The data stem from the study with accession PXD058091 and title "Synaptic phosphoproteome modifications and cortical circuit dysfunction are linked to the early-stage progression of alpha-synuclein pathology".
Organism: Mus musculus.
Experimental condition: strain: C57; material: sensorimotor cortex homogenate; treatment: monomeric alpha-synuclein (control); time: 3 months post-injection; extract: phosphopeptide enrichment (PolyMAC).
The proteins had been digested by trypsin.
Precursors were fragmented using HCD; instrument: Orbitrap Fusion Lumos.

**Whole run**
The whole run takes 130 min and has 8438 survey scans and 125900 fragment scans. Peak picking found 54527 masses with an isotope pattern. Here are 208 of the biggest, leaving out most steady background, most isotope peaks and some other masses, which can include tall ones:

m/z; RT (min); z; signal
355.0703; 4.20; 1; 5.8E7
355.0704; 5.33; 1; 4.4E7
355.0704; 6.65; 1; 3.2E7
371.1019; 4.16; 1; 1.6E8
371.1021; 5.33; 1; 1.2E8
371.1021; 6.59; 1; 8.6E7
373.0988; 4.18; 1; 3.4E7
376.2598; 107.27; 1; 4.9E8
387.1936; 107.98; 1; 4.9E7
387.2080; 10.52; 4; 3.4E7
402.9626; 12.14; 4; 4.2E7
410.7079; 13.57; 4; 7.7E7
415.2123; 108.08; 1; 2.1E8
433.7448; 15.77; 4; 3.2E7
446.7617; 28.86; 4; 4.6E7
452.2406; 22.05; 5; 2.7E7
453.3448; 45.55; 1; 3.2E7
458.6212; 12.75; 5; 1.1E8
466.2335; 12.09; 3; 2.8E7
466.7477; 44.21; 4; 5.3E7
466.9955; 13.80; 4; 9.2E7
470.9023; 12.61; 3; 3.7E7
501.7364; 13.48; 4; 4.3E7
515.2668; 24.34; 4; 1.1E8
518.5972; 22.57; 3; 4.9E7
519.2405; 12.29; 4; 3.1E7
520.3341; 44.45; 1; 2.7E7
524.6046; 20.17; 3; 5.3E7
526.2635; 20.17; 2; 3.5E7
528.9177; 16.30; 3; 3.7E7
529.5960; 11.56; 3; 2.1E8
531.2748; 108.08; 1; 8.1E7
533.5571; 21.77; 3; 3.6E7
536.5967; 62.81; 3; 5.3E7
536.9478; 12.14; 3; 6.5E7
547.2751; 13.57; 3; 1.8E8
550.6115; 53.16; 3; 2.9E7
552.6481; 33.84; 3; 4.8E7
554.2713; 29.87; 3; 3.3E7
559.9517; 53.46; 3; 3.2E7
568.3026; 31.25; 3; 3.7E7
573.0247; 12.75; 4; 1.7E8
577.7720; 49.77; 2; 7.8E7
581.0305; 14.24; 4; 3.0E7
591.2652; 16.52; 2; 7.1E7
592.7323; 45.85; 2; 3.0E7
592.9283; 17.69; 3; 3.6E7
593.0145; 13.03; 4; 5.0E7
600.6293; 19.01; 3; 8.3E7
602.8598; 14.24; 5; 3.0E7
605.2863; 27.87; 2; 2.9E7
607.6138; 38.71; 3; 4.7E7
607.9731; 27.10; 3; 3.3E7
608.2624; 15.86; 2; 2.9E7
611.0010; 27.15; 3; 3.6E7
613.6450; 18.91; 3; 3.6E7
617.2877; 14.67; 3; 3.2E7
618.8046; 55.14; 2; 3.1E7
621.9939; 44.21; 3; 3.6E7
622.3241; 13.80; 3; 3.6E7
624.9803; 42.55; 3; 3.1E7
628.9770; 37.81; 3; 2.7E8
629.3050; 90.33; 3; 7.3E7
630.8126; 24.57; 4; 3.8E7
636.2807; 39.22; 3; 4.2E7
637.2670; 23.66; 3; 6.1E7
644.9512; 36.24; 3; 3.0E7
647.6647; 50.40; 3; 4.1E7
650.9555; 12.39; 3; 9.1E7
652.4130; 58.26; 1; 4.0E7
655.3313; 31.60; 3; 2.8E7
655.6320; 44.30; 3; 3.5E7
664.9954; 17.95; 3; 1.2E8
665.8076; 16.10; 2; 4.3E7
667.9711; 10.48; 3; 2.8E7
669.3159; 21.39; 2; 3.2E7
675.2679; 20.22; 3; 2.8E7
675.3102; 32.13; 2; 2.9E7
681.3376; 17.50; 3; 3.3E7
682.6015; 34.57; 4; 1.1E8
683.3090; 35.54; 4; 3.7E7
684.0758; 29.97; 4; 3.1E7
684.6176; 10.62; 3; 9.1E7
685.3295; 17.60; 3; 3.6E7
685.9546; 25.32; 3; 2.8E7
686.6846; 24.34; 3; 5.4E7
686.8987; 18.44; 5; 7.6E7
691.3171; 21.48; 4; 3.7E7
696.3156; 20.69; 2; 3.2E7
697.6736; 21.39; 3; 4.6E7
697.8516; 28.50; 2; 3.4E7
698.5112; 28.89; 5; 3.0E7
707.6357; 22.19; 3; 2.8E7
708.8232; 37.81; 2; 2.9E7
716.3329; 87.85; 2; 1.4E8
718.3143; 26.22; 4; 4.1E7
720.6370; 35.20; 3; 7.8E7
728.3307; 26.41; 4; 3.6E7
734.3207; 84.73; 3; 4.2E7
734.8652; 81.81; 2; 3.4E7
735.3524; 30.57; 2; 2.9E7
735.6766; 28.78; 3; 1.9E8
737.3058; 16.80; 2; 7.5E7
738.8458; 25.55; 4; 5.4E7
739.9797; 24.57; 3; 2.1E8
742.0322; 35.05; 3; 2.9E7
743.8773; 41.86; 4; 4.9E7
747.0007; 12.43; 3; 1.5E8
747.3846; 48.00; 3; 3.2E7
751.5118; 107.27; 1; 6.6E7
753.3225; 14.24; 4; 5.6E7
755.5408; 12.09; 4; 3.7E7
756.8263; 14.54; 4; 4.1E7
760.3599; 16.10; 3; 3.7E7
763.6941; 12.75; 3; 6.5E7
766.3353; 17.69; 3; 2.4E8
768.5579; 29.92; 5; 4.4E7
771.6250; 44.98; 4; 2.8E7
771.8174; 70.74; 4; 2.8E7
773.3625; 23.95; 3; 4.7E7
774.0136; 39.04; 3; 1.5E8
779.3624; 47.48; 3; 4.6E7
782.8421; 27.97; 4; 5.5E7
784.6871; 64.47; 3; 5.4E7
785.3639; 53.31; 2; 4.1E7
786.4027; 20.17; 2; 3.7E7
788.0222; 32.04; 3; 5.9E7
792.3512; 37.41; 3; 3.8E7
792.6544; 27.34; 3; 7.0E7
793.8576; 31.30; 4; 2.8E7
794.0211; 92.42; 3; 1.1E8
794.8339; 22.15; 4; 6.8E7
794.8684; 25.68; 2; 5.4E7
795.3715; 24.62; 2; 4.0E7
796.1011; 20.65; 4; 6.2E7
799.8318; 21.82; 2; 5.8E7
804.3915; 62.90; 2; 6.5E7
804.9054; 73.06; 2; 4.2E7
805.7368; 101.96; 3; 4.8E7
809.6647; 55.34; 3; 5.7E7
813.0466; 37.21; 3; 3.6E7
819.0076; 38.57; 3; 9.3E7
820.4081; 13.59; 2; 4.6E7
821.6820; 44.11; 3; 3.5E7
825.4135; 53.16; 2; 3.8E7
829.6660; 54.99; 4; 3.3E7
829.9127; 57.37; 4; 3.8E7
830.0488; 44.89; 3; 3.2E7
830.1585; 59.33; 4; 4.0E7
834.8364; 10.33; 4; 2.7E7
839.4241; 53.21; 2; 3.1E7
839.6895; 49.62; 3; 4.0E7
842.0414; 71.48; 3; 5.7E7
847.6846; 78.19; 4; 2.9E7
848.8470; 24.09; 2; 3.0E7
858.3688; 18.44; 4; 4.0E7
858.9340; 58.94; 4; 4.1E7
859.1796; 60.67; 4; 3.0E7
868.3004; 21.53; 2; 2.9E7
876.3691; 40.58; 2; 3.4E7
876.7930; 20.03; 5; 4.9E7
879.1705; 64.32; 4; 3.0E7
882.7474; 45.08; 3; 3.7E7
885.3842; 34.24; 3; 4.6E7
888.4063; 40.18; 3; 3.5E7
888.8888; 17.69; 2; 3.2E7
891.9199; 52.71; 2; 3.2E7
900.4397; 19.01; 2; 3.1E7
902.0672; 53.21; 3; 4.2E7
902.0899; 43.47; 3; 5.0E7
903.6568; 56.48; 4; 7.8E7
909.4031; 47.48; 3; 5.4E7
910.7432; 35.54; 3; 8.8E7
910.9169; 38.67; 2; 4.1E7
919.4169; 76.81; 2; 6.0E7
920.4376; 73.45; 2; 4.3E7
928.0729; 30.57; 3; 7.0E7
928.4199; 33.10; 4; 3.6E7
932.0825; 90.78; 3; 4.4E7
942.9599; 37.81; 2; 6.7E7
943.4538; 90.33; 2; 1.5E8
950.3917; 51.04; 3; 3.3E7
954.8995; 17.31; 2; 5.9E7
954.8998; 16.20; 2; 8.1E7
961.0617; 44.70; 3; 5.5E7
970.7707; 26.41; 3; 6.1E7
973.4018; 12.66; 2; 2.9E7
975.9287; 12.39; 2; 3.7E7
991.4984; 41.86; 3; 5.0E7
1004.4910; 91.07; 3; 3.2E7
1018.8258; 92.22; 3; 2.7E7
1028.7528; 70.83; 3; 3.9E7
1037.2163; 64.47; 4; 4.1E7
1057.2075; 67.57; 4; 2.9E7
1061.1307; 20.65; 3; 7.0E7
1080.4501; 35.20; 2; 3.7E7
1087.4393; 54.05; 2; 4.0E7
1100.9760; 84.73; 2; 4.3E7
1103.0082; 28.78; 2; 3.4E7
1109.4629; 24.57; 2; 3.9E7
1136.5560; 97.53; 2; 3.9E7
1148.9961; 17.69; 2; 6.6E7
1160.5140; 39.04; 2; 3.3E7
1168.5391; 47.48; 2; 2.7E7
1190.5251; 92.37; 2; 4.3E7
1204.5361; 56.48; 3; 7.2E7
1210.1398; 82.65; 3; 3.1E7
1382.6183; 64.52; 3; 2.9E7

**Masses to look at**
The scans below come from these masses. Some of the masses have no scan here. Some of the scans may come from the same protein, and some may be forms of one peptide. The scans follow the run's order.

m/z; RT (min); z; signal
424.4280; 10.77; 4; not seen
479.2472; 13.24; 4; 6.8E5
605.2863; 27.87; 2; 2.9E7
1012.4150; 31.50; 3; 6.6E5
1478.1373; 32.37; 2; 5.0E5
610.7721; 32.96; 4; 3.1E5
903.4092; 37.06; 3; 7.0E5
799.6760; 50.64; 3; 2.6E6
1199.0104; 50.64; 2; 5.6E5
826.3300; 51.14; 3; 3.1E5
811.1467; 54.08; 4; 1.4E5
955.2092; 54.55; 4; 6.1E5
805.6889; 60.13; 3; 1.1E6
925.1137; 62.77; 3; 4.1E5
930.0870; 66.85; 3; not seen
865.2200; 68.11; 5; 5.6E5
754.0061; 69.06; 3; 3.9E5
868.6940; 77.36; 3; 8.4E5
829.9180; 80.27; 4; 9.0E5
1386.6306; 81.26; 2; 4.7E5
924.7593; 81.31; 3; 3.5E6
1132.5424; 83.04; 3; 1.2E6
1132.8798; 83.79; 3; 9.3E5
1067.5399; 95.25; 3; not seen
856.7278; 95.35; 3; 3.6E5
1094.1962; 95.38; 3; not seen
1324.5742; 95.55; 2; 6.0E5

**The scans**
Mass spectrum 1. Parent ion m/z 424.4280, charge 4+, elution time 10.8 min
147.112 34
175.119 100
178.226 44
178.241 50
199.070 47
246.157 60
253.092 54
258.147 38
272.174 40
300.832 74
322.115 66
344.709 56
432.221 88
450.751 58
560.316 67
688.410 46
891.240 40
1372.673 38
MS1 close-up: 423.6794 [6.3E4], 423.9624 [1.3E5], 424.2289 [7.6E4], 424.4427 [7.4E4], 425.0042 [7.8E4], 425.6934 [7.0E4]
Proposed peptides: {"DHS[+79.9663]MEDPDKKGEAR": 0.99}
Protein: (E3-independent) E2 ubiquitin-conjugating enzyme UBE2O (Ube2o, Q6ZPJ3)
Fragment matches: 175.119 y1, 246.157 y2, 253.092 b2, 300.832 y8 3+, 322.115 b3-H3PO4, 344.709 y6 2+, 432.221 y4, 450.751 y8 2+, 560.316 y5, 688.410 y6

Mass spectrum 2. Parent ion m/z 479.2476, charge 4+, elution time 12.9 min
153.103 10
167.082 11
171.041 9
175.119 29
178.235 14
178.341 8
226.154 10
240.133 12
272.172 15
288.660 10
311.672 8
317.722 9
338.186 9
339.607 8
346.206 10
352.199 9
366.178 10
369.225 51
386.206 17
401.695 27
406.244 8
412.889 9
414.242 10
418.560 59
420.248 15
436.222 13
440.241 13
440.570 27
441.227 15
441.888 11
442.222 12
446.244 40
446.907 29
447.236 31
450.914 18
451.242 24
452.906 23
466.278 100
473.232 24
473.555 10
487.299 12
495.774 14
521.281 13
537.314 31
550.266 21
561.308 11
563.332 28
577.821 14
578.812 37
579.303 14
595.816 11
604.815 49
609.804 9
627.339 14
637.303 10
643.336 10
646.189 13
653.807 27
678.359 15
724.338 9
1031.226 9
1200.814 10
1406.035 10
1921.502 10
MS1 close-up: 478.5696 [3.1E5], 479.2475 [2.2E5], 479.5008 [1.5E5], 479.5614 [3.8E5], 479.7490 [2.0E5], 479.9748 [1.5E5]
Proposed peptides: {"YRTEKPSKS[+79.9663]PPPPPPR": 0.95}
Protein: SRC kinase signaling inhibitor 1 (Srcin1, Q9QWI6)
Fragment matches: 175.119 y1, 272.172 y2, 352.199 y3-NH3, 369.225 y3, 466.278 y4, 495.774 b8 2+, 550.266 b4, 563.332 y5, 578.812 b10-H3PO4 2+, 609.804 y11-H2O 2+, 627.339 b11-H3PO4 2+, 678.359 b5

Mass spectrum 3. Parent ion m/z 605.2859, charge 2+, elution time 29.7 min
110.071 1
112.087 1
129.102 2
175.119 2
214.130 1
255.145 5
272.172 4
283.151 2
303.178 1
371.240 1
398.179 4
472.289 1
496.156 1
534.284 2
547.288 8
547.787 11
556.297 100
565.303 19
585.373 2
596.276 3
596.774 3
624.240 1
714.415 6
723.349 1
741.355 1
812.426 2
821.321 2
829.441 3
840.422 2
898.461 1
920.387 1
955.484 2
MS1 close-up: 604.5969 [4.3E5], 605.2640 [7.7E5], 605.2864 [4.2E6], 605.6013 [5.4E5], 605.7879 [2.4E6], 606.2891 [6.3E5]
Proposed peptides: {"RGS[+79.9663]DELTVPR": 0.99}
Protein: SRC kinase signaling inhibitor 1 (Srcin1, Q9QWI6)
Fragment matches: 112.087 Imm-R-NH3, 175.119 y1, 214.130 b2, 255.145 y2-NH3, 272.172 y2, 283.151 b3-H3PO4, 371.240 y3, 398.179 b4-H3PO4, 472.289 y4, 496.156 b4, 556.297 p-H3PO4 2+, 585.373 y5, 596.276 p-H2O 2+, 596.774 p-NH3 2+, 714.415 y6, 741.355 b7-H3PO4, 821.321 b7-H2O, 829.441 y7, 840.422 b8-H3PO4, 898.461 y8-H3PO4, 920.387 b8-H2O, 955.484 y9-H3PO4

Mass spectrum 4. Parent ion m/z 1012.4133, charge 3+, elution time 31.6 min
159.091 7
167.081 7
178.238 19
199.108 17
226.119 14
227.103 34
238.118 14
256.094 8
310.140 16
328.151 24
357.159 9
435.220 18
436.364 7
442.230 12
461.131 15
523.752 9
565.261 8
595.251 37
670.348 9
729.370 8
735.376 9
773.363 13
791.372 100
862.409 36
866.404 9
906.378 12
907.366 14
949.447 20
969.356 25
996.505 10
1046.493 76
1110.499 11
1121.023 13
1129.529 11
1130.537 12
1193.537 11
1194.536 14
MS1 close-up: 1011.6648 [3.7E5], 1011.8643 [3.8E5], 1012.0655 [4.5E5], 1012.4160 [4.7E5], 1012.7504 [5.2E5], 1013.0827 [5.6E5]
Proposed peptides: {"GS[+79.9663]EPETPSEKVEGS[+79.9663]N[+0.9840]GAATPSAPVC[+57.0215]GSGSK": 0.20, "GSEPET[+79.9663]PSEKVEGSNGAAT[+79.9663]PSAPVC[+57.0215]GSGSK isolated at M+1": 0.20, "GSEPETPS[+79.9663]EKVEGSNGAAT[+79.9663]PSAPVC[+57.0215]GSGSK isolated at M+1": 0.05}
Protein: SRC kinase signaling inhibitor 1 (Srcin1, Q9QWI6), if the peptide is right
Fragment matches, assuming the first: 199.108 internal TP, 227.103 internal EP, 256.094 b3-H3PO4, 310.140 internal PET-H2O, 328.151 internal PET, 357.159 internal PVC[+57.0215], 435.220 y5, 442.230 internal PSEK, 523.752 y11 2+, 595.251 y6, 773.363 y8-H2O, 791.372 y8, 862.409 y9, 949.447 y10, 1046.493 y11, 1129.529 y12-H2O, 1130.537 y12-H2O iso1

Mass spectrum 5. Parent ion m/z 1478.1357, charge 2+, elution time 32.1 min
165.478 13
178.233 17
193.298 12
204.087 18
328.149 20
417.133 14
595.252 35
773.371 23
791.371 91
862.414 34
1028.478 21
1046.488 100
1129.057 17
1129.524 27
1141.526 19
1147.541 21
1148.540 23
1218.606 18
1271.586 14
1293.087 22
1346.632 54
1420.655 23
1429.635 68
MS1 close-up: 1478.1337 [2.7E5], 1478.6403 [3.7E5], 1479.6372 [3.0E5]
Proposed peptides: {"GSEPETPSEKVEGS[+79.9663]N[+0.9840]GAATPSAPVC[+57.0215]GSGSK": 0.60}
Protein: SRC kinase signaling inhibitor 1 (Srcin1, Q9QWI6), if the peptide is right
Fragment matches: 328.149 internal PET, 595.252 y6, 773.371 y8-H2O, 791.371 y8, 862.414 y9, 1028.478 y11-H2O, 1046.488 y11, 1129.524 y12-H2O, 1141.526 b11, 1147.541 y12, 1148.540 y12 iso1, 1271.586 y14-H2O, 1346.632 y15

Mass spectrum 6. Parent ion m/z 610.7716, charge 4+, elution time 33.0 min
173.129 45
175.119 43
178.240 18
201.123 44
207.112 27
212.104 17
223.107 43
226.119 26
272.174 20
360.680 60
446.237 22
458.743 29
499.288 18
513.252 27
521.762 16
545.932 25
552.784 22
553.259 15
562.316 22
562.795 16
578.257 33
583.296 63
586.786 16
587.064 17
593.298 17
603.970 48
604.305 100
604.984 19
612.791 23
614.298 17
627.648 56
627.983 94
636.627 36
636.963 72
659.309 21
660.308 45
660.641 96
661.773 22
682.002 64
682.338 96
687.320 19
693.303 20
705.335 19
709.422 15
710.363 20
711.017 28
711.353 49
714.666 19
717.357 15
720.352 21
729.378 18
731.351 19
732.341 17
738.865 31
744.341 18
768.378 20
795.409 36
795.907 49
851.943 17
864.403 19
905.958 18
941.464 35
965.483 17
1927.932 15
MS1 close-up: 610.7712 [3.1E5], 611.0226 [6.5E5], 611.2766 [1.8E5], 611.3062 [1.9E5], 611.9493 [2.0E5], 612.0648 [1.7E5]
Proposed peptides: {"LSYAGGRPPS[+79.9663]YAGS[+79.9663]PVHHAAER": 0.40, "LSY[+79.9663]AGGRPPSYAGS[+79.9663]PVHHAAER": 0.20, "LSYAGGRPPSY[+79.9663]AGS[+79.9663]PVHHAAER": 0.15, "LS[+79.9663]YAGGRPPSYAGS[+79.9663]PVHHAAER": 0.10}
The doubt is over which residue is modified.
Protein: SRC kinase signaling inhibitor 1 (Srcin1, Q9QWI6)
Fragment matches, assuming the first: 173.129 a2, 175.119 y1, 201.123 b2, 360.680 y6 2+, 446.237 y4, 458.743 y8 2+, 521.762 y10-H3PO4 2+, 583.296 y5, 720.352 y6

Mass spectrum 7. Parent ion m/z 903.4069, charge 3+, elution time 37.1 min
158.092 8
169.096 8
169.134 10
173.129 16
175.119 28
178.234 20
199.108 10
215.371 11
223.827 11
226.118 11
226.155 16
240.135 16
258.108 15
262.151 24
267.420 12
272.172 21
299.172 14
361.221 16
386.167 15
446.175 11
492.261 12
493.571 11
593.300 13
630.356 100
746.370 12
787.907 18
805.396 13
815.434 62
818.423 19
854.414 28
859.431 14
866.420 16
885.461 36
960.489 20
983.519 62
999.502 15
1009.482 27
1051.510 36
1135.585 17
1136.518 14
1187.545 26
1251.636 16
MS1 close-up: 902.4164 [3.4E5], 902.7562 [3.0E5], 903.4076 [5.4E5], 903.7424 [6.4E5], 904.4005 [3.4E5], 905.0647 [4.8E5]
Proposed peptides: {"SSGAT[+79.9663]PVSGPPPPSASST[+79.9663]PAGQPTAVSR": 0.10, "SSGAT[+79.9663]PVSGPPPPSAS[+79.9663]STPAGQPTAVSR": 0.10, "SSGAT[+79.9663]PVSGPPPPSASS[+79.9663]TPAGQPTAVSR": 0.10, "SSGAT[+79.9663]PVSGPPPPS[+79.9663]ASSTPAGQPTAVSR": 0.05}
The doubt is over which residue is modified.
Protein: SRC kinase signaling inhibitor 1 (Srcin1, Q9QWI6), if the peptide is right
Fragment matches, assuming the first: 158.092 y1-NH3, 175.119 y1, 226.118 internal PAG, 262.151 y2, 361.221 y3, 386.167 b5-H3PO4, 492.261 y10 2+, 630.356 y6, 815.434 y8, 983.519 y10

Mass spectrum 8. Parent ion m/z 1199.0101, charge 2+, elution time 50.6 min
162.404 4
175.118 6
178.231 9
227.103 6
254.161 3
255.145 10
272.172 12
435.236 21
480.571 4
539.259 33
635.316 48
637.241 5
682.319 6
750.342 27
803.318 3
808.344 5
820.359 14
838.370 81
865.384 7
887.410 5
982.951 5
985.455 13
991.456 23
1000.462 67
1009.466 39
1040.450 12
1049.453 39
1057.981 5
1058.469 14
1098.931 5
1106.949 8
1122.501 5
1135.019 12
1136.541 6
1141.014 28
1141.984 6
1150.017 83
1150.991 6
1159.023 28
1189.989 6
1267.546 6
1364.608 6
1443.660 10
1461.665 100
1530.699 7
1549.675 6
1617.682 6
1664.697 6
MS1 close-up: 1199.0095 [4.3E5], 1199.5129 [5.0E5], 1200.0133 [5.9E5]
Proposed peptides: {"SPDPERSS[+79.9663]PPMLSADDAEYPR": 0.95}
Protein: a variant or close relative of SRC kinase signaling inhibitor 1 (Srcin1, Q9QWI6)
Fragment matches: 175.118 y1, 227.103 internal PE, 254.161 y2-H2O, 255.145 y2-NH3, 272.172 y2, 435.236 y3, 635.316 y5, 682.319 b6, 750.342 y6, 838.370 b8-H3PO4, 865.384 y7, 887.410 y16-H3PO4 2+, 1000.462 y18-H3PO4 2+, 1040.450 y18-H2O 2+, 1049.453 y18 2+, 1057.981 y19-H3PO4 2+, 1106.949 y19 2+, 1136.541 y10, 1150.017 p-H3PO4 2+, 1189.989 p-H2O 2+, 1267.546 y11, 1364.608 y12, 1443.660 y13-H2O, 1461.665 y13, 1530.699 y14-H3PO4, 1549.675 b15-H3PO4, 1664.697 b16-H3PO4

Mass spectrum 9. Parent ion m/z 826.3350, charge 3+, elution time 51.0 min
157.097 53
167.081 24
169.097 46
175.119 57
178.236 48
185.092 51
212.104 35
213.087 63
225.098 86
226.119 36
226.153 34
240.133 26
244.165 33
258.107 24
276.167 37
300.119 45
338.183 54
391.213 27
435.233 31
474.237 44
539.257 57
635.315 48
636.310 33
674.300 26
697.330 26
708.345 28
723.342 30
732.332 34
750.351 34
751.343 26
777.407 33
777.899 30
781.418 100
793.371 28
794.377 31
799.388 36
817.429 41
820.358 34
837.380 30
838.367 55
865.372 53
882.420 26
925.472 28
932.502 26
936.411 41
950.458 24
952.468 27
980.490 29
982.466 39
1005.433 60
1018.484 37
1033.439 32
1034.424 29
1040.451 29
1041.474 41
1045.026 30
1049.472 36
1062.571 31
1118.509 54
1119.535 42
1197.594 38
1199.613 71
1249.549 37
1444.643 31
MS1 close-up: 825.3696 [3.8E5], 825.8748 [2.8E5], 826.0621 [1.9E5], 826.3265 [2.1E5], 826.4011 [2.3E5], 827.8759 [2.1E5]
Compared with scan 8, this peptide measures about 79.98 Da heavier. Shared peaks include that scan's y1, y3, y5, y6 and y7.
Proposed peptides: {"SPDPERSS[+79.9663]PPMLS[+79.9663]ADDAEYPR": 0.65, "SPDPERS[+79.9663]SPPMLS[+79.9663]ADDAEYPR": 0.35}
The doubt is over which residue is modified.
Protein: a variant or close relative of SRC kinase signaling inhibitor 1 (Srcin1, Q9QWI6)
Fragment matches, assuming the first: 157.097 a2, 167.081 b2-H2O, 175.119 y1, 185.092 b2, 300.119 b3, 435.233 y3, 635.315 y5, 732.332 y6-H2O, 750.351 y6, 751.343 b7-H2O, 838.367 b8-H3PO4, 865.372 y7, 936.411 y8, 1005.433 y9-H3PO4, 1040.451 y18-H3PO4 2+, 1118.509 y10-H3PO4, 1249.549 y11-H3PO4

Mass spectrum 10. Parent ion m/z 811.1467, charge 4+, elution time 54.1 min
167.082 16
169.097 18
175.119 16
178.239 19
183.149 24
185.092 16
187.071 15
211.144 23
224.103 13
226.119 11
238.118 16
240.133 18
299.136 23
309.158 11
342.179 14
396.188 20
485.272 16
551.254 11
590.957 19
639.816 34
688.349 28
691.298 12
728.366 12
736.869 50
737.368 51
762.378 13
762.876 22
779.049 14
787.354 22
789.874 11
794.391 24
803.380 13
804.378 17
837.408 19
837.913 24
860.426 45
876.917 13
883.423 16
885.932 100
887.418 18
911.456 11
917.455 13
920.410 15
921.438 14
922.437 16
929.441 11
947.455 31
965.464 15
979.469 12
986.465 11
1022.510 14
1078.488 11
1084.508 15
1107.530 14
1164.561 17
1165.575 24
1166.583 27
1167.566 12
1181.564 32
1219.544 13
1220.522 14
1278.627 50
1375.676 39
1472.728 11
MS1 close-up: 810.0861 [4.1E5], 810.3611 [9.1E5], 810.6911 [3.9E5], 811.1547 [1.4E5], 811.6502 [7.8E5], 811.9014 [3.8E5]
Proposed peptides: {"LPPSS[+79.9663]PQKLADVSAPSGGPPPPHSPYSGPPSR": 0.70, "LPPS[+79.9663]SPQKLADVSAPSGGPPPPHSPYSGPPSR": 0.15}
The doubt is over which residue is modified.
Protein: SRC kinase signaling inhibitor 1 (Srcin1, Q9QWI6)
Fragment matches, assuming the first: 167.082 internal PS-H2O, 169.097 internal AP, 175.119 y1, 183.149 a2, 185.092 internal PS, 187.071 internal AD, 211.144 b2, 226.119 internal PQ, 299.136 internal PSGG, 309.158 internal GGPP, 342.179 y3-NH3, 396.188 internal PSGGP, 590.957 y18 3+, 639.816 y12 2+, 688.349 y13 2+, 728.366 y14-NH3 2+, 736.869 y14 2+, 737.368 y14 2+ iso1, 837.408 y17 2+, 837.913 y17 2+ iso1, 860.426 y8, 876.917 b18-NH3 2+, 885.932 y18 2+, 921.438 y19 2+, 929.441 b28 3+, 947.455 y9, 1084.508 y10, 1107.530 y23 2+, 1164.561 y11-NH3, 1181.564 y11, 1278.627 y12, 1375.676 y13, 1472.728 y14

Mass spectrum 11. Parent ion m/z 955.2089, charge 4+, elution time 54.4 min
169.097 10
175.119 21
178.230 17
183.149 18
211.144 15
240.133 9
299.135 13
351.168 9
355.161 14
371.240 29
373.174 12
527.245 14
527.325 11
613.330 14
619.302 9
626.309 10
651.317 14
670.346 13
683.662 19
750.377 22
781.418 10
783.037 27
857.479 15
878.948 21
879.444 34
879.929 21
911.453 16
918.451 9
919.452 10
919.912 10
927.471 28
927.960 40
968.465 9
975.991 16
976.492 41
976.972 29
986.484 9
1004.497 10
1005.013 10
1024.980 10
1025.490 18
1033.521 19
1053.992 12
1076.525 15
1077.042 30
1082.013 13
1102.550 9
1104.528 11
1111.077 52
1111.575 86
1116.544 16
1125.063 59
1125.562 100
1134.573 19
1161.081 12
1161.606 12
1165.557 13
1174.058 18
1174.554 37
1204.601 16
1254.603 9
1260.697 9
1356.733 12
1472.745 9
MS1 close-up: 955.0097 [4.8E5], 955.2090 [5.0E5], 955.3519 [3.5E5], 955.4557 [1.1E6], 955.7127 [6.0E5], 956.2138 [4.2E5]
Proposed peptides: {"LPPSS[+79.9663]PQKLADVSAPSGGPPPPHS[+79.9663]PYSGPPSRGSPVR": 0.30, "LPPSS[+79.9663]PQKLADVSAPSGGPPPPHSPYSGPPSRGS[+79.9663]PVR": 0.25, "LPPS[+79.9663]SPQKLADVSAPSGGPPPPHS[+79.9663]PYSGPPSRGSPVR": 0.05, "LPPSS[+79.9663]PQKLADVSAPSGGPPPPHSPYS[+79.9663]GPPSRGSPVR": 0.05}
The doubt is over which residue is modified.
Protein: SRC kinase signaling inhibitor 1 (Srcin1, Q9QWI6), if the peptide is right
Fragment matches, assuming the first: 175.119 y1, 183.149 a2, 211.144 b2, 299.135 internal PSGG, 371.240 y3, 373.174 internal ADVS, 651.317 y18 3+, 670.346 y13-NH3 2+, 683.662 y19 3+, 783.037 y23 3+, 878.948 y17-H3PO4 2+, 879.444 y17-H3PO4 2+ iso1, 927.471 y18-H3PO4 2+, 968.465 y29 3+, 975.991 y19-H3PO4 2+, 1004.497 y20-H3PO4 2+, 1024.980 y19 2+, 1025.490 y19 2+ iso1, 1076.525 y22-H3PO4 2+, 1082.013 y21 2+, 1125.063 y23-H3PO4 2+, 1125.562 y23-H3PO4 2+ iso1, 1174.058 y23 2+, 1174.554 y23 2+ iso1

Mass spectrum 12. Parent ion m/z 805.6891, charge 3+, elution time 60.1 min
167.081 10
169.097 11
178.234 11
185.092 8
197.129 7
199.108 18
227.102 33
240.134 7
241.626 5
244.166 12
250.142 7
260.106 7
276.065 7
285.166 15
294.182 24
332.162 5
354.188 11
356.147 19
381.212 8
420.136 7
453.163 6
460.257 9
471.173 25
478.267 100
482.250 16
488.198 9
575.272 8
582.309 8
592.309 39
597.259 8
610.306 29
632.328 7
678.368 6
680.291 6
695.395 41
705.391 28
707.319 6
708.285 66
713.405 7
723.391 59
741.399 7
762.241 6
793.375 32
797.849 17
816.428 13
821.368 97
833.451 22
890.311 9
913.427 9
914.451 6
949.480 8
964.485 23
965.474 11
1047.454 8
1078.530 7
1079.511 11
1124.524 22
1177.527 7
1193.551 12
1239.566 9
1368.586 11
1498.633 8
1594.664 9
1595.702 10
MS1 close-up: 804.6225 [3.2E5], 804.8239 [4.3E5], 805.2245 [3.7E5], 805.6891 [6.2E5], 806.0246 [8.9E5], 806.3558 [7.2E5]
Proposed peptides: {"RQS[+79.9663]QQLPEEDC[+57.0215]MQLNPSFK": 0.99}
Protein: Inactive phospholipid phosphatase 7 (Plpp7, Q91WB2)
Fragment matches: 167.081 internal PS-H2O, 185.092 internal PS, 199.108 internal PE-CO, 227.102 internal PE, 241.626 b4-H3PO4 2+, 260.106 internal MQ, 276.065 internal DC[+57.0215], 285.166 b2, 294.182 y2, 332.162 internal PSF, 354.188 b3-H3PO4, 356.147 internal PEE, 381.212 y3, 420.136 internal C[+57.0215]MQ, 460.257 y4-H2O, 471.173 internal PEED, 478.267 y4, 482.250 b4-H3PO4, 575.272 y5-NH3, 592.309 y5, 610.306 b5-H3PO4, 680.291 a5, 705.391 y6, 708.285 b5, 723.391 b6-H3PO4, 762.241 internal PEEDC[+57.0215]M, 793.375 a6, 797.849 y13 2+, 816.428 y7-NH3, 821.368 b6, 833.451 y7, 949.480 b8-H3PO4, 964.485 y8, 1047.454 b8, 1078.530 b9-H3PO4, 1124.524 y9, 1193.551 b10-H3PO4, 1239.566 y10, 1368.586 y11, 1594.664 y13

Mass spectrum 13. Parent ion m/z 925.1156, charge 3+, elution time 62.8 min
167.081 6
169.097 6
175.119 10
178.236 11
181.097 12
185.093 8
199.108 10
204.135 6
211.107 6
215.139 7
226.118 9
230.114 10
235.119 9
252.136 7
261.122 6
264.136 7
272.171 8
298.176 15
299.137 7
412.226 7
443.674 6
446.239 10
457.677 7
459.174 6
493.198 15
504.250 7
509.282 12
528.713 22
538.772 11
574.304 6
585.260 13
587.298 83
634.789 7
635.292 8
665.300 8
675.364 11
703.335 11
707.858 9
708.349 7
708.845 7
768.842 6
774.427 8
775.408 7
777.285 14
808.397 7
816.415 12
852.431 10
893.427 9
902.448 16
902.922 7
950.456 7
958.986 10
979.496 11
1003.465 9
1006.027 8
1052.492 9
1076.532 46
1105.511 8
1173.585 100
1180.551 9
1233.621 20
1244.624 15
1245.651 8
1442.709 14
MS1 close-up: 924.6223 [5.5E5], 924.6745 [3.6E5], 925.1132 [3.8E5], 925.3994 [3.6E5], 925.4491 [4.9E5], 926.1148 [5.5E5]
Proposed peptides: {"SPLLSASHSGNVT[+79.9663]PTAPPYLQESSPR": 0.35, "SPLLS[+79.9663]ASHSGNVTPTAPPYLQESSPR": 0.25, "SPLLSAS[+79.9663]HSGNVTPTAPPYLQESSPR": 0.15, "SPLLSASHS[+79.9663]GNVTPTAPPYLQESSPR": 0.05}
The doubt is over which residue is modified.
Protein: Type 2 phosphatidylinositol 4,5-bisphosphate 4-phosphatase (Pip4p2, Q9CZX7)
Fragment matches, assuming the first: 167.081 b2-H2O, 169.097 internal AP, 175.119 y1, 181.097 internal PT-H2O, 185.093 b2, 199.108 internal PT, 261.122 internal PY, 272.171 y2, 298.176 b3, 446.239 y4, 538.772 y9 2+, 587.298 y10 2+, 703.335 y6, 775.408 b8-H2O, 816.415 y7, 979.496 y8, 1076.532 y9, 1173.585 y10, 1233.621 b13-H3PO4, 1244.624 y11, 1442.709 y13

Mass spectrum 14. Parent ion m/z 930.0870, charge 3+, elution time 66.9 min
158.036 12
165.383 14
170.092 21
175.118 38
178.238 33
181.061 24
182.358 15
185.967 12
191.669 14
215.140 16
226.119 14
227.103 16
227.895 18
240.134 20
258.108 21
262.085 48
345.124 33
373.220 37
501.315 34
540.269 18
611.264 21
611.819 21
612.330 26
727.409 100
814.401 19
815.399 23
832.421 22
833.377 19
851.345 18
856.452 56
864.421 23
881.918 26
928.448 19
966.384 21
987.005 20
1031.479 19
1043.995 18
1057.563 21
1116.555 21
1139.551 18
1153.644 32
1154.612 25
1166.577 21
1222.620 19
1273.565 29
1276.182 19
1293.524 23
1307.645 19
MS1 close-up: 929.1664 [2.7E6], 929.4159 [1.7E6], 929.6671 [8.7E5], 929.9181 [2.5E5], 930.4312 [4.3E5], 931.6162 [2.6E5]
Proposed peptides: {"NM[+15.9949]TVEQLLTGS[+79.9663]PTS[+79.9663]PTVEPEKPTR": 0.50, "NM[+15.9949]TVEQLLTGSPT[+79.9663]S[+79.9663]PTVEPEKPTR": 0.10, "NM[+15.9949]T[+79.9663]VEQLLTGSPTS[+79.9663]PTVEPEKPTR": 0.10, "NM[+15.9949]TVEQLLT[+79.9663]GSPTS[+79.9663]PTVEPEKPTR": 0.05}
The doubt is over which residue is modified.
Protein: (E3-independent) E2 ubiquitin-conjugating enzyme UBE2O (Ube2o, Q6ZPJ3), if the peptide is right
Fragment matches, assuming the first: 175.118 y1, 262.085 b2, 345.124 b3-H2O, 373.220 y3, 501.315 y4, 611.819 y11-H3PO4 2+, 727.409 y6, 856.452 y7, 928.448 b8-NH3

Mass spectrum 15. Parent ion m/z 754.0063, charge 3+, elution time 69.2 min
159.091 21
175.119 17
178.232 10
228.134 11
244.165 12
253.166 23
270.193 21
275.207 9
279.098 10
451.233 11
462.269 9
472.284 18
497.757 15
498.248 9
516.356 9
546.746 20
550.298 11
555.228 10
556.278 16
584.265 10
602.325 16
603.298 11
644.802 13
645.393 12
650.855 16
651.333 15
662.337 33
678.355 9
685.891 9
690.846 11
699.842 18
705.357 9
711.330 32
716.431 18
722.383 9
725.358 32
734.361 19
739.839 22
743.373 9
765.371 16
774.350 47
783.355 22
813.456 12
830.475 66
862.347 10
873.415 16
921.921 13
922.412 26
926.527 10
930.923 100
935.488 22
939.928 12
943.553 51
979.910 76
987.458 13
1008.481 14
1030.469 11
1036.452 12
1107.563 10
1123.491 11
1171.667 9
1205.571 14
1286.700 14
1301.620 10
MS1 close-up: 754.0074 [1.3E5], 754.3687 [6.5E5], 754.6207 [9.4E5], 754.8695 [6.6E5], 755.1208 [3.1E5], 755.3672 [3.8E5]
Proposed peptides: {"QVDEGM[+15.9949]WPPPNNLLNQS[+79.9663]PK": 0.40}
Protein: SRC kinase signaling inhibitor 1 (Srcin1, Q9QWI6), if the peptide is right
Fragment matches: 159.091 Imm-W, 228.134 b2, 244.165 y2, 602.325 y11-H3PO4 2+, 650.855 y12-H3PO4 2+, 690.846 y12-H2O 2+, 699.842 y12 2+, 862.347 b7, 1301.620 y11

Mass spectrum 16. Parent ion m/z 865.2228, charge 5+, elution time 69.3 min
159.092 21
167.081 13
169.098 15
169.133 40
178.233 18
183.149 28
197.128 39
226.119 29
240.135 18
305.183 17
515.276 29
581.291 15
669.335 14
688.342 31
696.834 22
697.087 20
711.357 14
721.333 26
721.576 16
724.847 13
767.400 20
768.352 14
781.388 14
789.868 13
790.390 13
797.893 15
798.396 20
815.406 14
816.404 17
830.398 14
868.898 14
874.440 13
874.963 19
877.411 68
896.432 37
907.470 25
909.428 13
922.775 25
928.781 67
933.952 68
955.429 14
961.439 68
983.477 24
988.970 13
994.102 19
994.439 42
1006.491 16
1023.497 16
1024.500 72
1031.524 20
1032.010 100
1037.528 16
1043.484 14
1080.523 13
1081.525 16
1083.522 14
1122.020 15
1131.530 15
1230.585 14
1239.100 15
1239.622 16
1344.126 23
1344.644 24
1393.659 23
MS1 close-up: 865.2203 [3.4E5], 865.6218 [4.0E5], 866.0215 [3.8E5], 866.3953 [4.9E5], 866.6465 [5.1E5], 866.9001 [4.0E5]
Proposed peptides: {"KEEKPEVQS[+79.9663]PVKAEWPSETPVLC[+57.0215]QQC[+57.0215]GGRPGVTFTSAK": 0.90}
Protein: (E3-independent) E2 ubiquitin-conjugating enzyme UBE2O (Ube2o, Q6ZPJ3)
Fragment matches: 159.092 Imm-W, 240.135 b2-H2O, 305.183 y3, 515.276 b4, 669.335 y13 2+, 688.342 y19 3+, 724.847 y14-NH3 2+, 830.398 b14 2+, 868.898 y16-NH3 2+, 874.440 b15-H3PO4 2+, 877.411 y16 2+, 933.952 y17 2+, 983.477 y18 2+, 1006.491 b17-H2O 2+, 1023.497 y19-NH3 2+, 1032.010 y19 2+, 1037.528 b9-H3PO4, 1081.525 b19-H3PO4 2+, 1122.020 b19-NH3 2+, 1230.585 y23-NH3 2+, 1239.100 y23 2+

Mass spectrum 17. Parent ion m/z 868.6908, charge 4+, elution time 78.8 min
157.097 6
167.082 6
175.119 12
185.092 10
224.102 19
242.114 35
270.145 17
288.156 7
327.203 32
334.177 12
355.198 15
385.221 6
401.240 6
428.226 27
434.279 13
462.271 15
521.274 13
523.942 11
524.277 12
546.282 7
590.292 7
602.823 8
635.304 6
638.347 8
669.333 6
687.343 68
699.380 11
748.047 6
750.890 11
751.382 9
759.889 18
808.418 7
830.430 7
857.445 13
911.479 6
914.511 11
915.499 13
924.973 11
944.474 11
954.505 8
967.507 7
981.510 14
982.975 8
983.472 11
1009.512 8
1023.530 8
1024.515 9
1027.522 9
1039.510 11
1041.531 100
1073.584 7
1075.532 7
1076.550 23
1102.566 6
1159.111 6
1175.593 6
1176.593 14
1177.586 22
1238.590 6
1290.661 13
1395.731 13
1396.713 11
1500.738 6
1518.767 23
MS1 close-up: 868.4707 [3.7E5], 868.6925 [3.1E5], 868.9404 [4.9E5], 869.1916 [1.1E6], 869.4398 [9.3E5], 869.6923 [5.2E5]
Proposed peptides: {"RLNNLS[+79.9663]PASHLASSSPPPGLPSGLPSGLPSGSPSR": 0.45, "RLNNLSPASHLASSS[+79.9663]PPPGLPSGLPSGLPSGSPSR": 0.05}
The doubt is over which residue is modified.
Protein: SRC kinase signaling inhibitor 1 (Srcin1, Q9QWI6), if the peptide is right
Fragment matches, assuming the first: 175.119 y1, 224.102 internal PSG-H2O, 242.114 internal PSG, 355.198 internal GLPS, 428.226 y4-H2O, 462.271 internal PPPGL, 521.274 y11 2+, 590.292 y6, 669.333 y7-H2O, 687.343 y7, 857.445 y9, 944.474 y10, 1009.512 b31 3+, 1023.530 y11-H2O, 1024.515 y11-NH3, 1041.531 y11, 1290.661 y28-NH3 2+, 1395.731 y15

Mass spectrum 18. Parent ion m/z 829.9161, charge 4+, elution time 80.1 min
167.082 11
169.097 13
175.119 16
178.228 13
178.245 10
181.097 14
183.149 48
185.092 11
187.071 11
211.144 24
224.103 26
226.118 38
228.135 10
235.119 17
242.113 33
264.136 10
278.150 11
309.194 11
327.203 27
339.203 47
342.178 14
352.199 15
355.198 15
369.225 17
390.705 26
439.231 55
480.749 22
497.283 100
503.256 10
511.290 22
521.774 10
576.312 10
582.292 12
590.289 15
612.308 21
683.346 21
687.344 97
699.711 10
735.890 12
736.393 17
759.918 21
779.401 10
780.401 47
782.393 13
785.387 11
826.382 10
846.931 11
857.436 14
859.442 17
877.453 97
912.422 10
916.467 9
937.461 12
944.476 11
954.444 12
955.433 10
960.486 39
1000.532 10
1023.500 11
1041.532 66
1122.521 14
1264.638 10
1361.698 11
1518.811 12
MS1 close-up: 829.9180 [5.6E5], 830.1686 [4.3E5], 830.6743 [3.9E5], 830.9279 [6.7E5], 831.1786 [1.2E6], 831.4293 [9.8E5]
Proposed peptides: {"LNNLS[+79.9663]PASHLASSSPPPGLPSGLPSGLPSGSPSR isolated at M+1": 0.65, "LNNLSPASHLASSS[+79.9663]PPPGLPSGLPSGLPSGSPSR isolated at M+1": 0.10, "LNNLSPAS[+79.9663]HLASSSPPPGLPSGLPSGLPSGSPSR isolated at M+1": 0.05}
The doubt is over which residue is modified.
Protein: SRC kinase signaling inhibitor 1 (Srcin1, Q9QWI6), if the peptide is right
Fragment matches, assuming the first: 175.119 y1, 224.103 internal PSG-H2O, 228.135 b2, 242.113 internal PSG, 342.178 b3, 355.198 internal GLPS, 503.256 y5, 590.289 y6, 687.344 y7, 779.401 b8-H3PO4, 780.401 b8-H3PO4 iso1, 857.436 y9, 916.467 b9-H3PO4, 944.476 y10, 1041.532 y11, 1361.698 b14-H3PO4

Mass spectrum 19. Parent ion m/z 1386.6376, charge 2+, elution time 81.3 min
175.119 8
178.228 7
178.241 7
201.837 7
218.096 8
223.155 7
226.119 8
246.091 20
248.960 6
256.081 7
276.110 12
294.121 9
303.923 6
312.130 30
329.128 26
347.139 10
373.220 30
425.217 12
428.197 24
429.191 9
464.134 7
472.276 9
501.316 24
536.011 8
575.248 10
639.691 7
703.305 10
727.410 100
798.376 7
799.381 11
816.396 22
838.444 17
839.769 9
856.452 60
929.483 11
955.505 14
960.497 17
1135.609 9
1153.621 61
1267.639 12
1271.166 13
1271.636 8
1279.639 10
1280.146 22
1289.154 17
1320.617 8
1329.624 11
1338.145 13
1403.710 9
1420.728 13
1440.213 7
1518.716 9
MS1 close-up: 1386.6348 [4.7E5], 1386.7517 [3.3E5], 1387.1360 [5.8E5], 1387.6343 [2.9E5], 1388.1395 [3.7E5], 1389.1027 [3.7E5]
Proposed peptides: {"NMTVEQLLTGS[+79.9663]PTS[+79.9663]PTVEPEKPTR": 0.85, "NMTVEQLLT[+79.9663]GSPTS[+79.9663]PTVEPEKPTR": 0.10}
The doubt is over which residue is modified.
Protein: (E3-independent) E2 ubiquitin-conjugating enzyme UBE2O (Ube2o, Q6ZPJ3)
Fragment matches, assuming the first: 175.119 y1, 218.096 a2, 246.091 b2, 329.128 b3-H2O, 347.139 b3, 373.220 y3, 428.197 b4-H2O, 501.316 y4, 575.248 b5, 703.305 b6, 727.410 y6, 798.376 b7-H2O, 816.396 b7, 838.444 y7-H2O, 856.452 y7, 929.483 b8, 955.505 y8, 1135.609 y10-H2O, 1153.621 y10, 1320.617 y11, 1329.624 y23 2+, 1420.728 y13-H3PO4, 1518.716 y13

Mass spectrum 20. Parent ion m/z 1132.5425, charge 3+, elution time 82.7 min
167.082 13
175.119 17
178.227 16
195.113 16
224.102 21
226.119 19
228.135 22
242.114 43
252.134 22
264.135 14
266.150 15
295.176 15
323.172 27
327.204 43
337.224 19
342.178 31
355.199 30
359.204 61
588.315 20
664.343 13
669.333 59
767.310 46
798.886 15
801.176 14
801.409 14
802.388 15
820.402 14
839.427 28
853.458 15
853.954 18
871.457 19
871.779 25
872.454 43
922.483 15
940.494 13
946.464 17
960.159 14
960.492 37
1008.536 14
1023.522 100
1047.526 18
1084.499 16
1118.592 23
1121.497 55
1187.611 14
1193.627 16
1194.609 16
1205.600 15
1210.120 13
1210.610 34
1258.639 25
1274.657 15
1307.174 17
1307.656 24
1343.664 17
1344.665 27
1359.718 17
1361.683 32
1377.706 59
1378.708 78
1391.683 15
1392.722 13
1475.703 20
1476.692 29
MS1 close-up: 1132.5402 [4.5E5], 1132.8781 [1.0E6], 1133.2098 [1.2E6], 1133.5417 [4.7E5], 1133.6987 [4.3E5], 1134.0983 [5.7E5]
Proposed peptides: {"LNNLS[+79.9663]PASHLASSSPPPGLPSGLPSGLPSGS[+79.9663]PSR": 0.30, "LNNLSPASHLASSS[+79.9663]PPPGLPSGLPSGLPSGS[+79.9663]PSR": 0.20, "LNNLSPASHLAS[+79.9663]SSPPPGLPSGLPSGLPSGS[+79.9663]PSR": 0.10, "LNNLS[+79.9663]PASHLASSSPPPGLPSGLPSGLPS[+79.9663]GSPSR": 0.05}
The doubt is over which residue is modified.
Protein: SRC kinase signaling inhibitor 1 (Srcin1, Q9QWI6), if the peptide is right
Fragment matches, assuming the first: 175.119 y1, 224.102 internal PSG-H2O, 228.135 b2, 242.114 internal PSG, 252.134 internal PPG, 342.178 b3, 355.199 internal GLPS, 359.204 y3, 669.333 y7-H3PO4, 767.310 y7, 1023.522 y11-H3PO4, 1121.497 y11, 1187.611 b12-H3PO4, 1193.627 y13-H3PO4, 1274.657 b13-H3PO4, 1361.683 b14-H3PO4, 1377.706 y15-H3PO4, 1378.708 y15-H3PO4 iso1, 1475.703 y15

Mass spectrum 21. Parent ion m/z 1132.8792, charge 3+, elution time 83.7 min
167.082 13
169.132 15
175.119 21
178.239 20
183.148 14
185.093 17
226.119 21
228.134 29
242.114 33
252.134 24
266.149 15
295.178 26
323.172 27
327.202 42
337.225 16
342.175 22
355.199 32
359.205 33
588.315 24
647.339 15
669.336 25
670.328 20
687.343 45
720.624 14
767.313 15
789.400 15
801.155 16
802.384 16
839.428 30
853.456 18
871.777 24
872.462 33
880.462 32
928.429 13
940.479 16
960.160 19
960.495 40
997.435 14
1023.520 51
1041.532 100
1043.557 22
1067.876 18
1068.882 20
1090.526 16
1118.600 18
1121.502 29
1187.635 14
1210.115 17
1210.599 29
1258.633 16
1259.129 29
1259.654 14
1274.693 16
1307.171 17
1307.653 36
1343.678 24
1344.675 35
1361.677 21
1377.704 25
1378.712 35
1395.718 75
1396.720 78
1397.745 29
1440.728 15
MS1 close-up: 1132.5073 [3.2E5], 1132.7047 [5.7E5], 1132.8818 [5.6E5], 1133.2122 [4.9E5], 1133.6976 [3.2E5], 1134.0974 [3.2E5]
Proposed peptides: {"LNNLS[+79.9663]PASHLASSS[+79.9663]PPPGLPSGLPSGLPSGSPSR isolated at M+1": 0.20, "LNNLSPASHLAS[+79.9663]SS[+79.9663]PPPGLPSGLPSGLPSGSPSR isolated at M+1": 0.15, "LNNLSPASHLASS[+79.9663]S[+79.9663]PPPGLPSGLPSGLPSGSPSR isolated at M+1": 0.15, "LNNLS[+79.9663]PASHLASS[+79.9663]SPPPGLPSGLPSGLPSGSPSR isolated at M+1": 0.05}
The doubt is over which residue is modified.
Protein: SRC kinase signaling inhibitor 1 (Srcin1, Q9QWI6), if the peptide is right
Fragment matches, assuming the first: 175.119 y1, 228.134 b2, 242.114 internal PSG, 252.134 y5 2+, 342.175 b3, 355.199 internal GLPS, 359.205 y3, 669.336 y7-H2O, 687.343 y7, 839.428 y9-H2O, 880.462 y19 2+, 1023.520 y11-H2O, 1041.532 y11, 1090.526 y23-H2O 2+, 1121.502 b22 2+, 1377.704 y15-H2O, 1378.712 y15-NH3, 1395.718 y15, 1396.720 y15 iso1

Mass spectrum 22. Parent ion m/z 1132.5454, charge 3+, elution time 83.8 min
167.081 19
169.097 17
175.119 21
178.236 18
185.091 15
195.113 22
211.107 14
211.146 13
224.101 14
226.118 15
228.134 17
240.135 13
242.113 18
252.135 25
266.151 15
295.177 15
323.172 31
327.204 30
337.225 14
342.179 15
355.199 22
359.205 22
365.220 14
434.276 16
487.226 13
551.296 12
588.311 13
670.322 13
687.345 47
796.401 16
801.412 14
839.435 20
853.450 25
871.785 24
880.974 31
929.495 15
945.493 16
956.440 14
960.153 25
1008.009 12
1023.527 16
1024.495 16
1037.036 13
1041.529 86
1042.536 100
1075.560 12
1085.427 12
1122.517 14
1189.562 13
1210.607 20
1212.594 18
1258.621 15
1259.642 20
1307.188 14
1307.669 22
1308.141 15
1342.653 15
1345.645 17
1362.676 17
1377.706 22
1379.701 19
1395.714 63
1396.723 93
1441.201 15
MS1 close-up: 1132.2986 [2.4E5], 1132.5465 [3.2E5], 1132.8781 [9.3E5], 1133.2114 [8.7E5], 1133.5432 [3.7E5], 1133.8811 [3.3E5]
Proposed peptides: {"LNNLS[+79.9663]PASHLASSS[+79.9663]PPPGLPSGLPSGLPSGSPSR": 0.25, "LNNLS[+79.9663]PASHLAS[+79.9663]SSPPPGLPSGLPSGLPSGSPSR": 0.10, "LNNLS[+79.9663]PASHLASS[+79.9663]SPPPGLPSGLPSGLPSGSPSR": 0.10, "LNNLS[+79.9663]PAS[+79.9663]HLASSSPPPGLPSGLPSGLPSGSPSR": 0.05}
The doubt is over which residue is modified.
Protein: SRC kinase signaling inhibitor 1 (Srcin1, Q9QWI6), if the peptide is right
Fragment matches, assuming the first: 175.119 y1, 211.107 b2-NH3, 224.101 internal PSG-H2O, 228.134 b2, 242.113 internal PSG, 252.135 y5 2+, 342.179 b3, 355.199 internal GLPS, 359.205 y3, 365.220 internal PPGL, 670.322 y7-NH3, 687.345 y7, 839.435 y9-H2O, 1023.527 y11-H2O, 1024.495 y11-NH3, 1041.529 y11, 1042.536 y11 iso1, 1377.706 y15-H2O, 1395.714 y15, 1396.723 y15 iso1

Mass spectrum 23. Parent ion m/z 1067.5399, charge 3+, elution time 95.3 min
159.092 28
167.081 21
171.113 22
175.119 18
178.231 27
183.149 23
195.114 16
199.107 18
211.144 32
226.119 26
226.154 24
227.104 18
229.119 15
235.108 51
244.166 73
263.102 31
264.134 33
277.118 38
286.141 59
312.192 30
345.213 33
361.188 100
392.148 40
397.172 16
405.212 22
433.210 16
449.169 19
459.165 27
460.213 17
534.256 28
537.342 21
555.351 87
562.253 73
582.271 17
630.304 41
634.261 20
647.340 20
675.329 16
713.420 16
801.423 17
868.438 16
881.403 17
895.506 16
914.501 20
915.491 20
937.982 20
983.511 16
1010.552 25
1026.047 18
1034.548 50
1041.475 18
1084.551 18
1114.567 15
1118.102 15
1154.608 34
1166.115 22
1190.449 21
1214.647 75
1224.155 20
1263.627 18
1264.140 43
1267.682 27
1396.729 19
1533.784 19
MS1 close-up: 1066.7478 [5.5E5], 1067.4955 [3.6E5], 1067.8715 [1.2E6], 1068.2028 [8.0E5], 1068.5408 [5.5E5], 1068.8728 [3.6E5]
Proposed peptides: {"GLDFEIPPPS[+79.9663]PPLNLHELSGPAEGTPLTPK": 0.99}
Protein: SRC kinase signaling inhibitor 1 (Srcin1, Q9QWI6)
Fragment matches: 171.113 b2, 183.149 internal IP-CO, 195.114 internal PP, 199.107 internal TP, 211.144 internal IP, 226.119 internal GPA, 226.154 y2-H2O, 229.119 internal LD, 235.108 internal DF-CO, 244.166 y2, 263.102 internal DF, 277.118 internal FE, 286.141 b3, 312.192 internal TPL, 345.213 y3, 392.148 internal DFE, 405.212 a4, 433.210 b4, 459.165 internal PPPS[+79.9663], 534.256 a5, 537.342 y5-H2O, 555.351 y5, 562.253 b5, 647.340 a6, 675.329 b6, 713.420 y7, 1010.552 y10, 1026.047 y20-NH3 2+, 1034.548 y20 2+, 1154.608 y12, 1166.115 y23-H3PO4 2+, 1214.647 y24-H3PO4 2+, 1263.627 y24 2+, 1267.682 y13, 1396.729 y14, 1533.784 y15

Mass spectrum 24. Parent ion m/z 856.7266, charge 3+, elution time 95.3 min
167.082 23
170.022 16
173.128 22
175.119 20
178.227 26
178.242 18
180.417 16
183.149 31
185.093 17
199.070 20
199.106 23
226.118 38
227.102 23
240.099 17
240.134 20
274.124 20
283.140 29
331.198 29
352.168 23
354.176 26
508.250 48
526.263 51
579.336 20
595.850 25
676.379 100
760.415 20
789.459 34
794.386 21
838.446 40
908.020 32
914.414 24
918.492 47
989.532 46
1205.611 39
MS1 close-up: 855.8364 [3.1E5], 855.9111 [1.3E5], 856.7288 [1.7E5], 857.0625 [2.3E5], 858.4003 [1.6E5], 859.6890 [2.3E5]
Proposed peptides: {"LS[+79.9663]YASAESLETMSEAELPLGFSR": 0.25, "LSY[+79.9663]ASAESLETMSEAELPLGFSR": 0.20, "LSYAS[+79.9663]AESLETMSEAELPLGFSR": 0.20, "LSYASAES[+79.9663]LETMSEAELPLGFSR": 0.15}
The doubt is over which residue is modified.
Protein: SRC kinase signaling inhibitor 1 (Srcin1, Q9QWI6)
Fragment matches, assuming the first: 175.119 y1, 579.336 y5, 676.379 y6, 789.459 y7, 918.492 y8, 989.532 y9, 1205.611 y11

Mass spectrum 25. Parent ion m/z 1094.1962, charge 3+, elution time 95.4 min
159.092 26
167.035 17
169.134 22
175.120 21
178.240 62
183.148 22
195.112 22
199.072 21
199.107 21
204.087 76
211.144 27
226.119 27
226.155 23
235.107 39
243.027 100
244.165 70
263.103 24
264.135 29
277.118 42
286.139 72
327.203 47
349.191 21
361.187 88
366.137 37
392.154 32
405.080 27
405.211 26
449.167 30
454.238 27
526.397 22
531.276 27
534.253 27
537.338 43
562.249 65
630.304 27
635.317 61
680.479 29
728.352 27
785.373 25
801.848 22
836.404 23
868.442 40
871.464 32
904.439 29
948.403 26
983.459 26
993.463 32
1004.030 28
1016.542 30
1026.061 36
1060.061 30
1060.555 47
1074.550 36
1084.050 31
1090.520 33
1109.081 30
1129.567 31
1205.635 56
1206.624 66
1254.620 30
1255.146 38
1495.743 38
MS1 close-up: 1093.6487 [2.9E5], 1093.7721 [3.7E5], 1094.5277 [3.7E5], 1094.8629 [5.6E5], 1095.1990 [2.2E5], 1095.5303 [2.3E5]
Relative to scan 23, this peptide measures about 79.97 Da heavier. The peaks in common include scan 23's b3, b5 and y2. Shifted by that mass, divided by the ion's charge: that scan's y5 to 635.317, y10 to 1090.520, y20 2+ to 1074.550.
Proposed peptides: {"GLDFEIPPPS[+79.9663]PPLNLHELSGPAEGTPLT[+79.9663]PK": 0.70, "GLDFEIPPPSPPLNLHELS[+79.9663]GPAEGTPLT[+79.9663]PK": 0.20}
The doubt is over which residue is modified.
Protein: SRC kinase signaling inhibitor 1 (Srcin1, Q9QWI6)
Fragment matches, assuming the first: 204.087 y3-H2O 2+, 226.119 internal GPA, 226.155 y2-H2O, 244.165 y2, 286.139 b3, 327.203 y3-H3PO4, 534.253 a5, 537.338 y5-H3PO4, 562.249 b5, 635.317 y5, 993.463 y9, 1074.550 y20 2+, 1090.520 y10, 1254.620 y24-H3PO4 2+

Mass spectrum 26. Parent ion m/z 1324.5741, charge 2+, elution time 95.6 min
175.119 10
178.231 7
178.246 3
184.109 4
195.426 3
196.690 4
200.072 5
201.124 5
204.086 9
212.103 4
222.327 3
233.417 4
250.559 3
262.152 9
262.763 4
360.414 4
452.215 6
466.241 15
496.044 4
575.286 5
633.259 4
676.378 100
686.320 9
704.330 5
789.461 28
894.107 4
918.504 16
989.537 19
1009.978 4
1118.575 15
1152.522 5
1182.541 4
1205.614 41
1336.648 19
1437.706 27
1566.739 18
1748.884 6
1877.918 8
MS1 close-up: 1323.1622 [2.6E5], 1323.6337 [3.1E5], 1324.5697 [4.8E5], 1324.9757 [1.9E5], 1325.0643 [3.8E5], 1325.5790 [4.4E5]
Proposed peptides: {"LSYAS[+79.9663]AES[+79.9663]LETMSEAELPLGFSR": 0.80, "LS[+79.9663]YASAES[+79.9663]LETMSEAELPLGFSR": 0.20}
The doubt is over which residue is modified.
Protein: SRC kinase signaling inhibitor 1 (Srcin1, Q9QWI6)
Fragment matches, assuming the first: 175.119 y1, 201.124 b2, 262.152 y2, 466.241 y4, 575.286 b6-H3PO4, 676.378 y6, 704.330 b7-H3PO4, 789.461 y7, 918.504 y8, 989.537 y9, 1118.575 y10, 1205.614 y11, 1336.648 y12, 1437.706 y13, 1566.739 y14, 1877.918 y17-H3PO4

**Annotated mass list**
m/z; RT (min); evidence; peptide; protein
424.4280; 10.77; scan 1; DHS[+79.9663]MEDPDKKGEAR; Ube2o
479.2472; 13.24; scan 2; YRTEKPSKS[+79.9663]PPPPPPR; Srcin1
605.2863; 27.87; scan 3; RGS[+79.9663]DELTVPR; Srcin1
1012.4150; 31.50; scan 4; GS[+79.9663]EPETPSEKVEGS[+79.9663]N[+0.9840]GAATPSAPVC[+57.0215]GSGSK (only a guess); Srcin1, if the peptide is right
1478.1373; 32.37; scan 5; GSEPETPSEKVEGS[+79.9663]N[+0.9840]GAATPSAPVC[+57.0215]GSGSK (uncertain); Srcin1, if the peptide is right
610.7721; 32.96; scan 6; LSYAGGRPPS[+79.9663]YAGS[+79.9663]PVHHAAER (site uncertain); Srcin1
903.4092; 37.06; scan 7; SSGAT[+79.9663]PVSGPPPPSASST[+79.9663]PAGQPTAVSR (only a guess); Srcin1, if the peptide is right
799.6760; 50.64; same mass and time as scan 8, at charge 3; SPDPERSS[+79.9663]PPMLSADDAEYPR; a variant or close relative of Srcin1
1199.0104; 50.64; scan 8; SPDPERSS[+79.9663]PPMLSADDAEYPR; a variant or close relative of Srcin1
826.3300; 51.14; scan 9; SPDPERSS[+79.9663]PPMLS[+79.9663]ADDAEYPR (site uncertain); a variant or close relative of Srcin1
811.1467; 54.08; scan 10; LPPSS[+79.9663]PQKLADVSAPSGGPPPPHSPYSGPPSR (site uncertain); Srcin1
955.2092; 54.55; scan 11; LPPSS[+79.9663]PQKLADVSAPSGGPPPPHS[+79.9663]PYSGPPSRGSPVR (only a guess); Srcin1, if the peptide is right
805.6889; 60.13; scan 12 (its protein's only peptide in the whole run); RQS[+79.9663]QQLPEEDC[+57.0215]MQLNPSFK; Plpp7 (rests on one peptide)
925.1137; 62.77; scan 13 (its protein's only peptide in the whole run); SPLLSASHSGNVT[+79.9663]PTAPPYLQESSPR (site uncertain); Pip4p2 (rests on one peptide)
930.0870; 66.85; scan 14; NM[+15.9949]TVEQLLTGS[+79.9663]PTS[+79.9663]PTVEPEKPTR (only a guess); Ube2o, if the peptide is right
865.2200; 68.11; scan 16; KEEKPEVQS[+79.9663]PVKAEWPSETPVLC[+57.0215]QQC[+57.0215]GGRPGVTFTSAK; Ube2o
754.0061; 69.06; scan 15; QVDEGM[+15.9949]WPPPNNLLNQS[+79.9663]PK (only a guess); Srcin1, if the peptide is right
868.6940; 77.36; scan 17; RLNNLS[+79.9663]PASHLASSSPPPGLPSGLPSGLPSGSPSR (only a guess); Srcin1, if the peptide is right
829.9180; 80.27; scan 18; LNNLS[+79.9663]PASHLASSSPPPGLPSGLPSGLPSGSPSR isolated at M+1 (uncertain); Srcin1, if the peptide is right
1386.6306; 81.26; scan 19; NMTVEQLLTGS[+79.9663]PTS[+79.9663]PTVEPEKPTR (site uncertain); Ube2o
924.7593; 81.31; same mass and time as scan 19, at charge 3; NMTVEQLLTGS[+79.9663]PTS[+79.9663]PTVEPEKPTR (site uncertain); Ube2o
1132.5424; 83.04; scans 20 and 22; LNNLS[+79.9663]PASHLASSSPPPGLPSGLPSGLPSGS[+79.9663]PSR (only a guess); Srcin1, if the peptide is right
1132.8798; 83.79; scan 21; LNNLS[+79.9663]PASHLASSS[+79.9663]PPPGLPSGLPSGLPSGSPSR isolated at M+1 (only a guess); Srcin1, if the peptide is right
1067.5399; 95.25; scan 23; GLDFEIPPPS[+79.9663]PPLNLHELSGPAEGTPLTPK; Srcin1
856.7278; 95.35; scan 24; LS[+79.9663]YASAESLETMSEAELPLGFSR (site uncertain); Srcin1
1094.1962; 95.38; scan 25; GLDFEIPPPS[+79.9663]PPLNLHELSGPAEGTPLT[+79.9663]PK (site uncertain); Srcin1
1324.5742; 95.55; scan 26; LSYAS[+79.9663]AES[+79.9663]LETMSEAELPLGFSR (site uncertain); Srcin1

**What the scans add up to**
- Scans 1, 16 and 19: 3 peptides of (E3-independent) E2 ubiquitin-conjugating enzyme UBE2O (Ube2o, Q6ZPJ3). These scans cover residues 404-417, 823-846 and 885-922 of its 1288 residues. Scan 14 may belong here too.
- Scans 2, 3, 6, 8, 9, 10, 23, 24, 25 and 26: 7 peptides of SRC kinase signaling inhibitor 1 (Srcin1, Q9QWI6) or of its close relatives. Scans 4, 5, 7, 11, 15, 17, 18, 20, 21 and 22 may belong here too.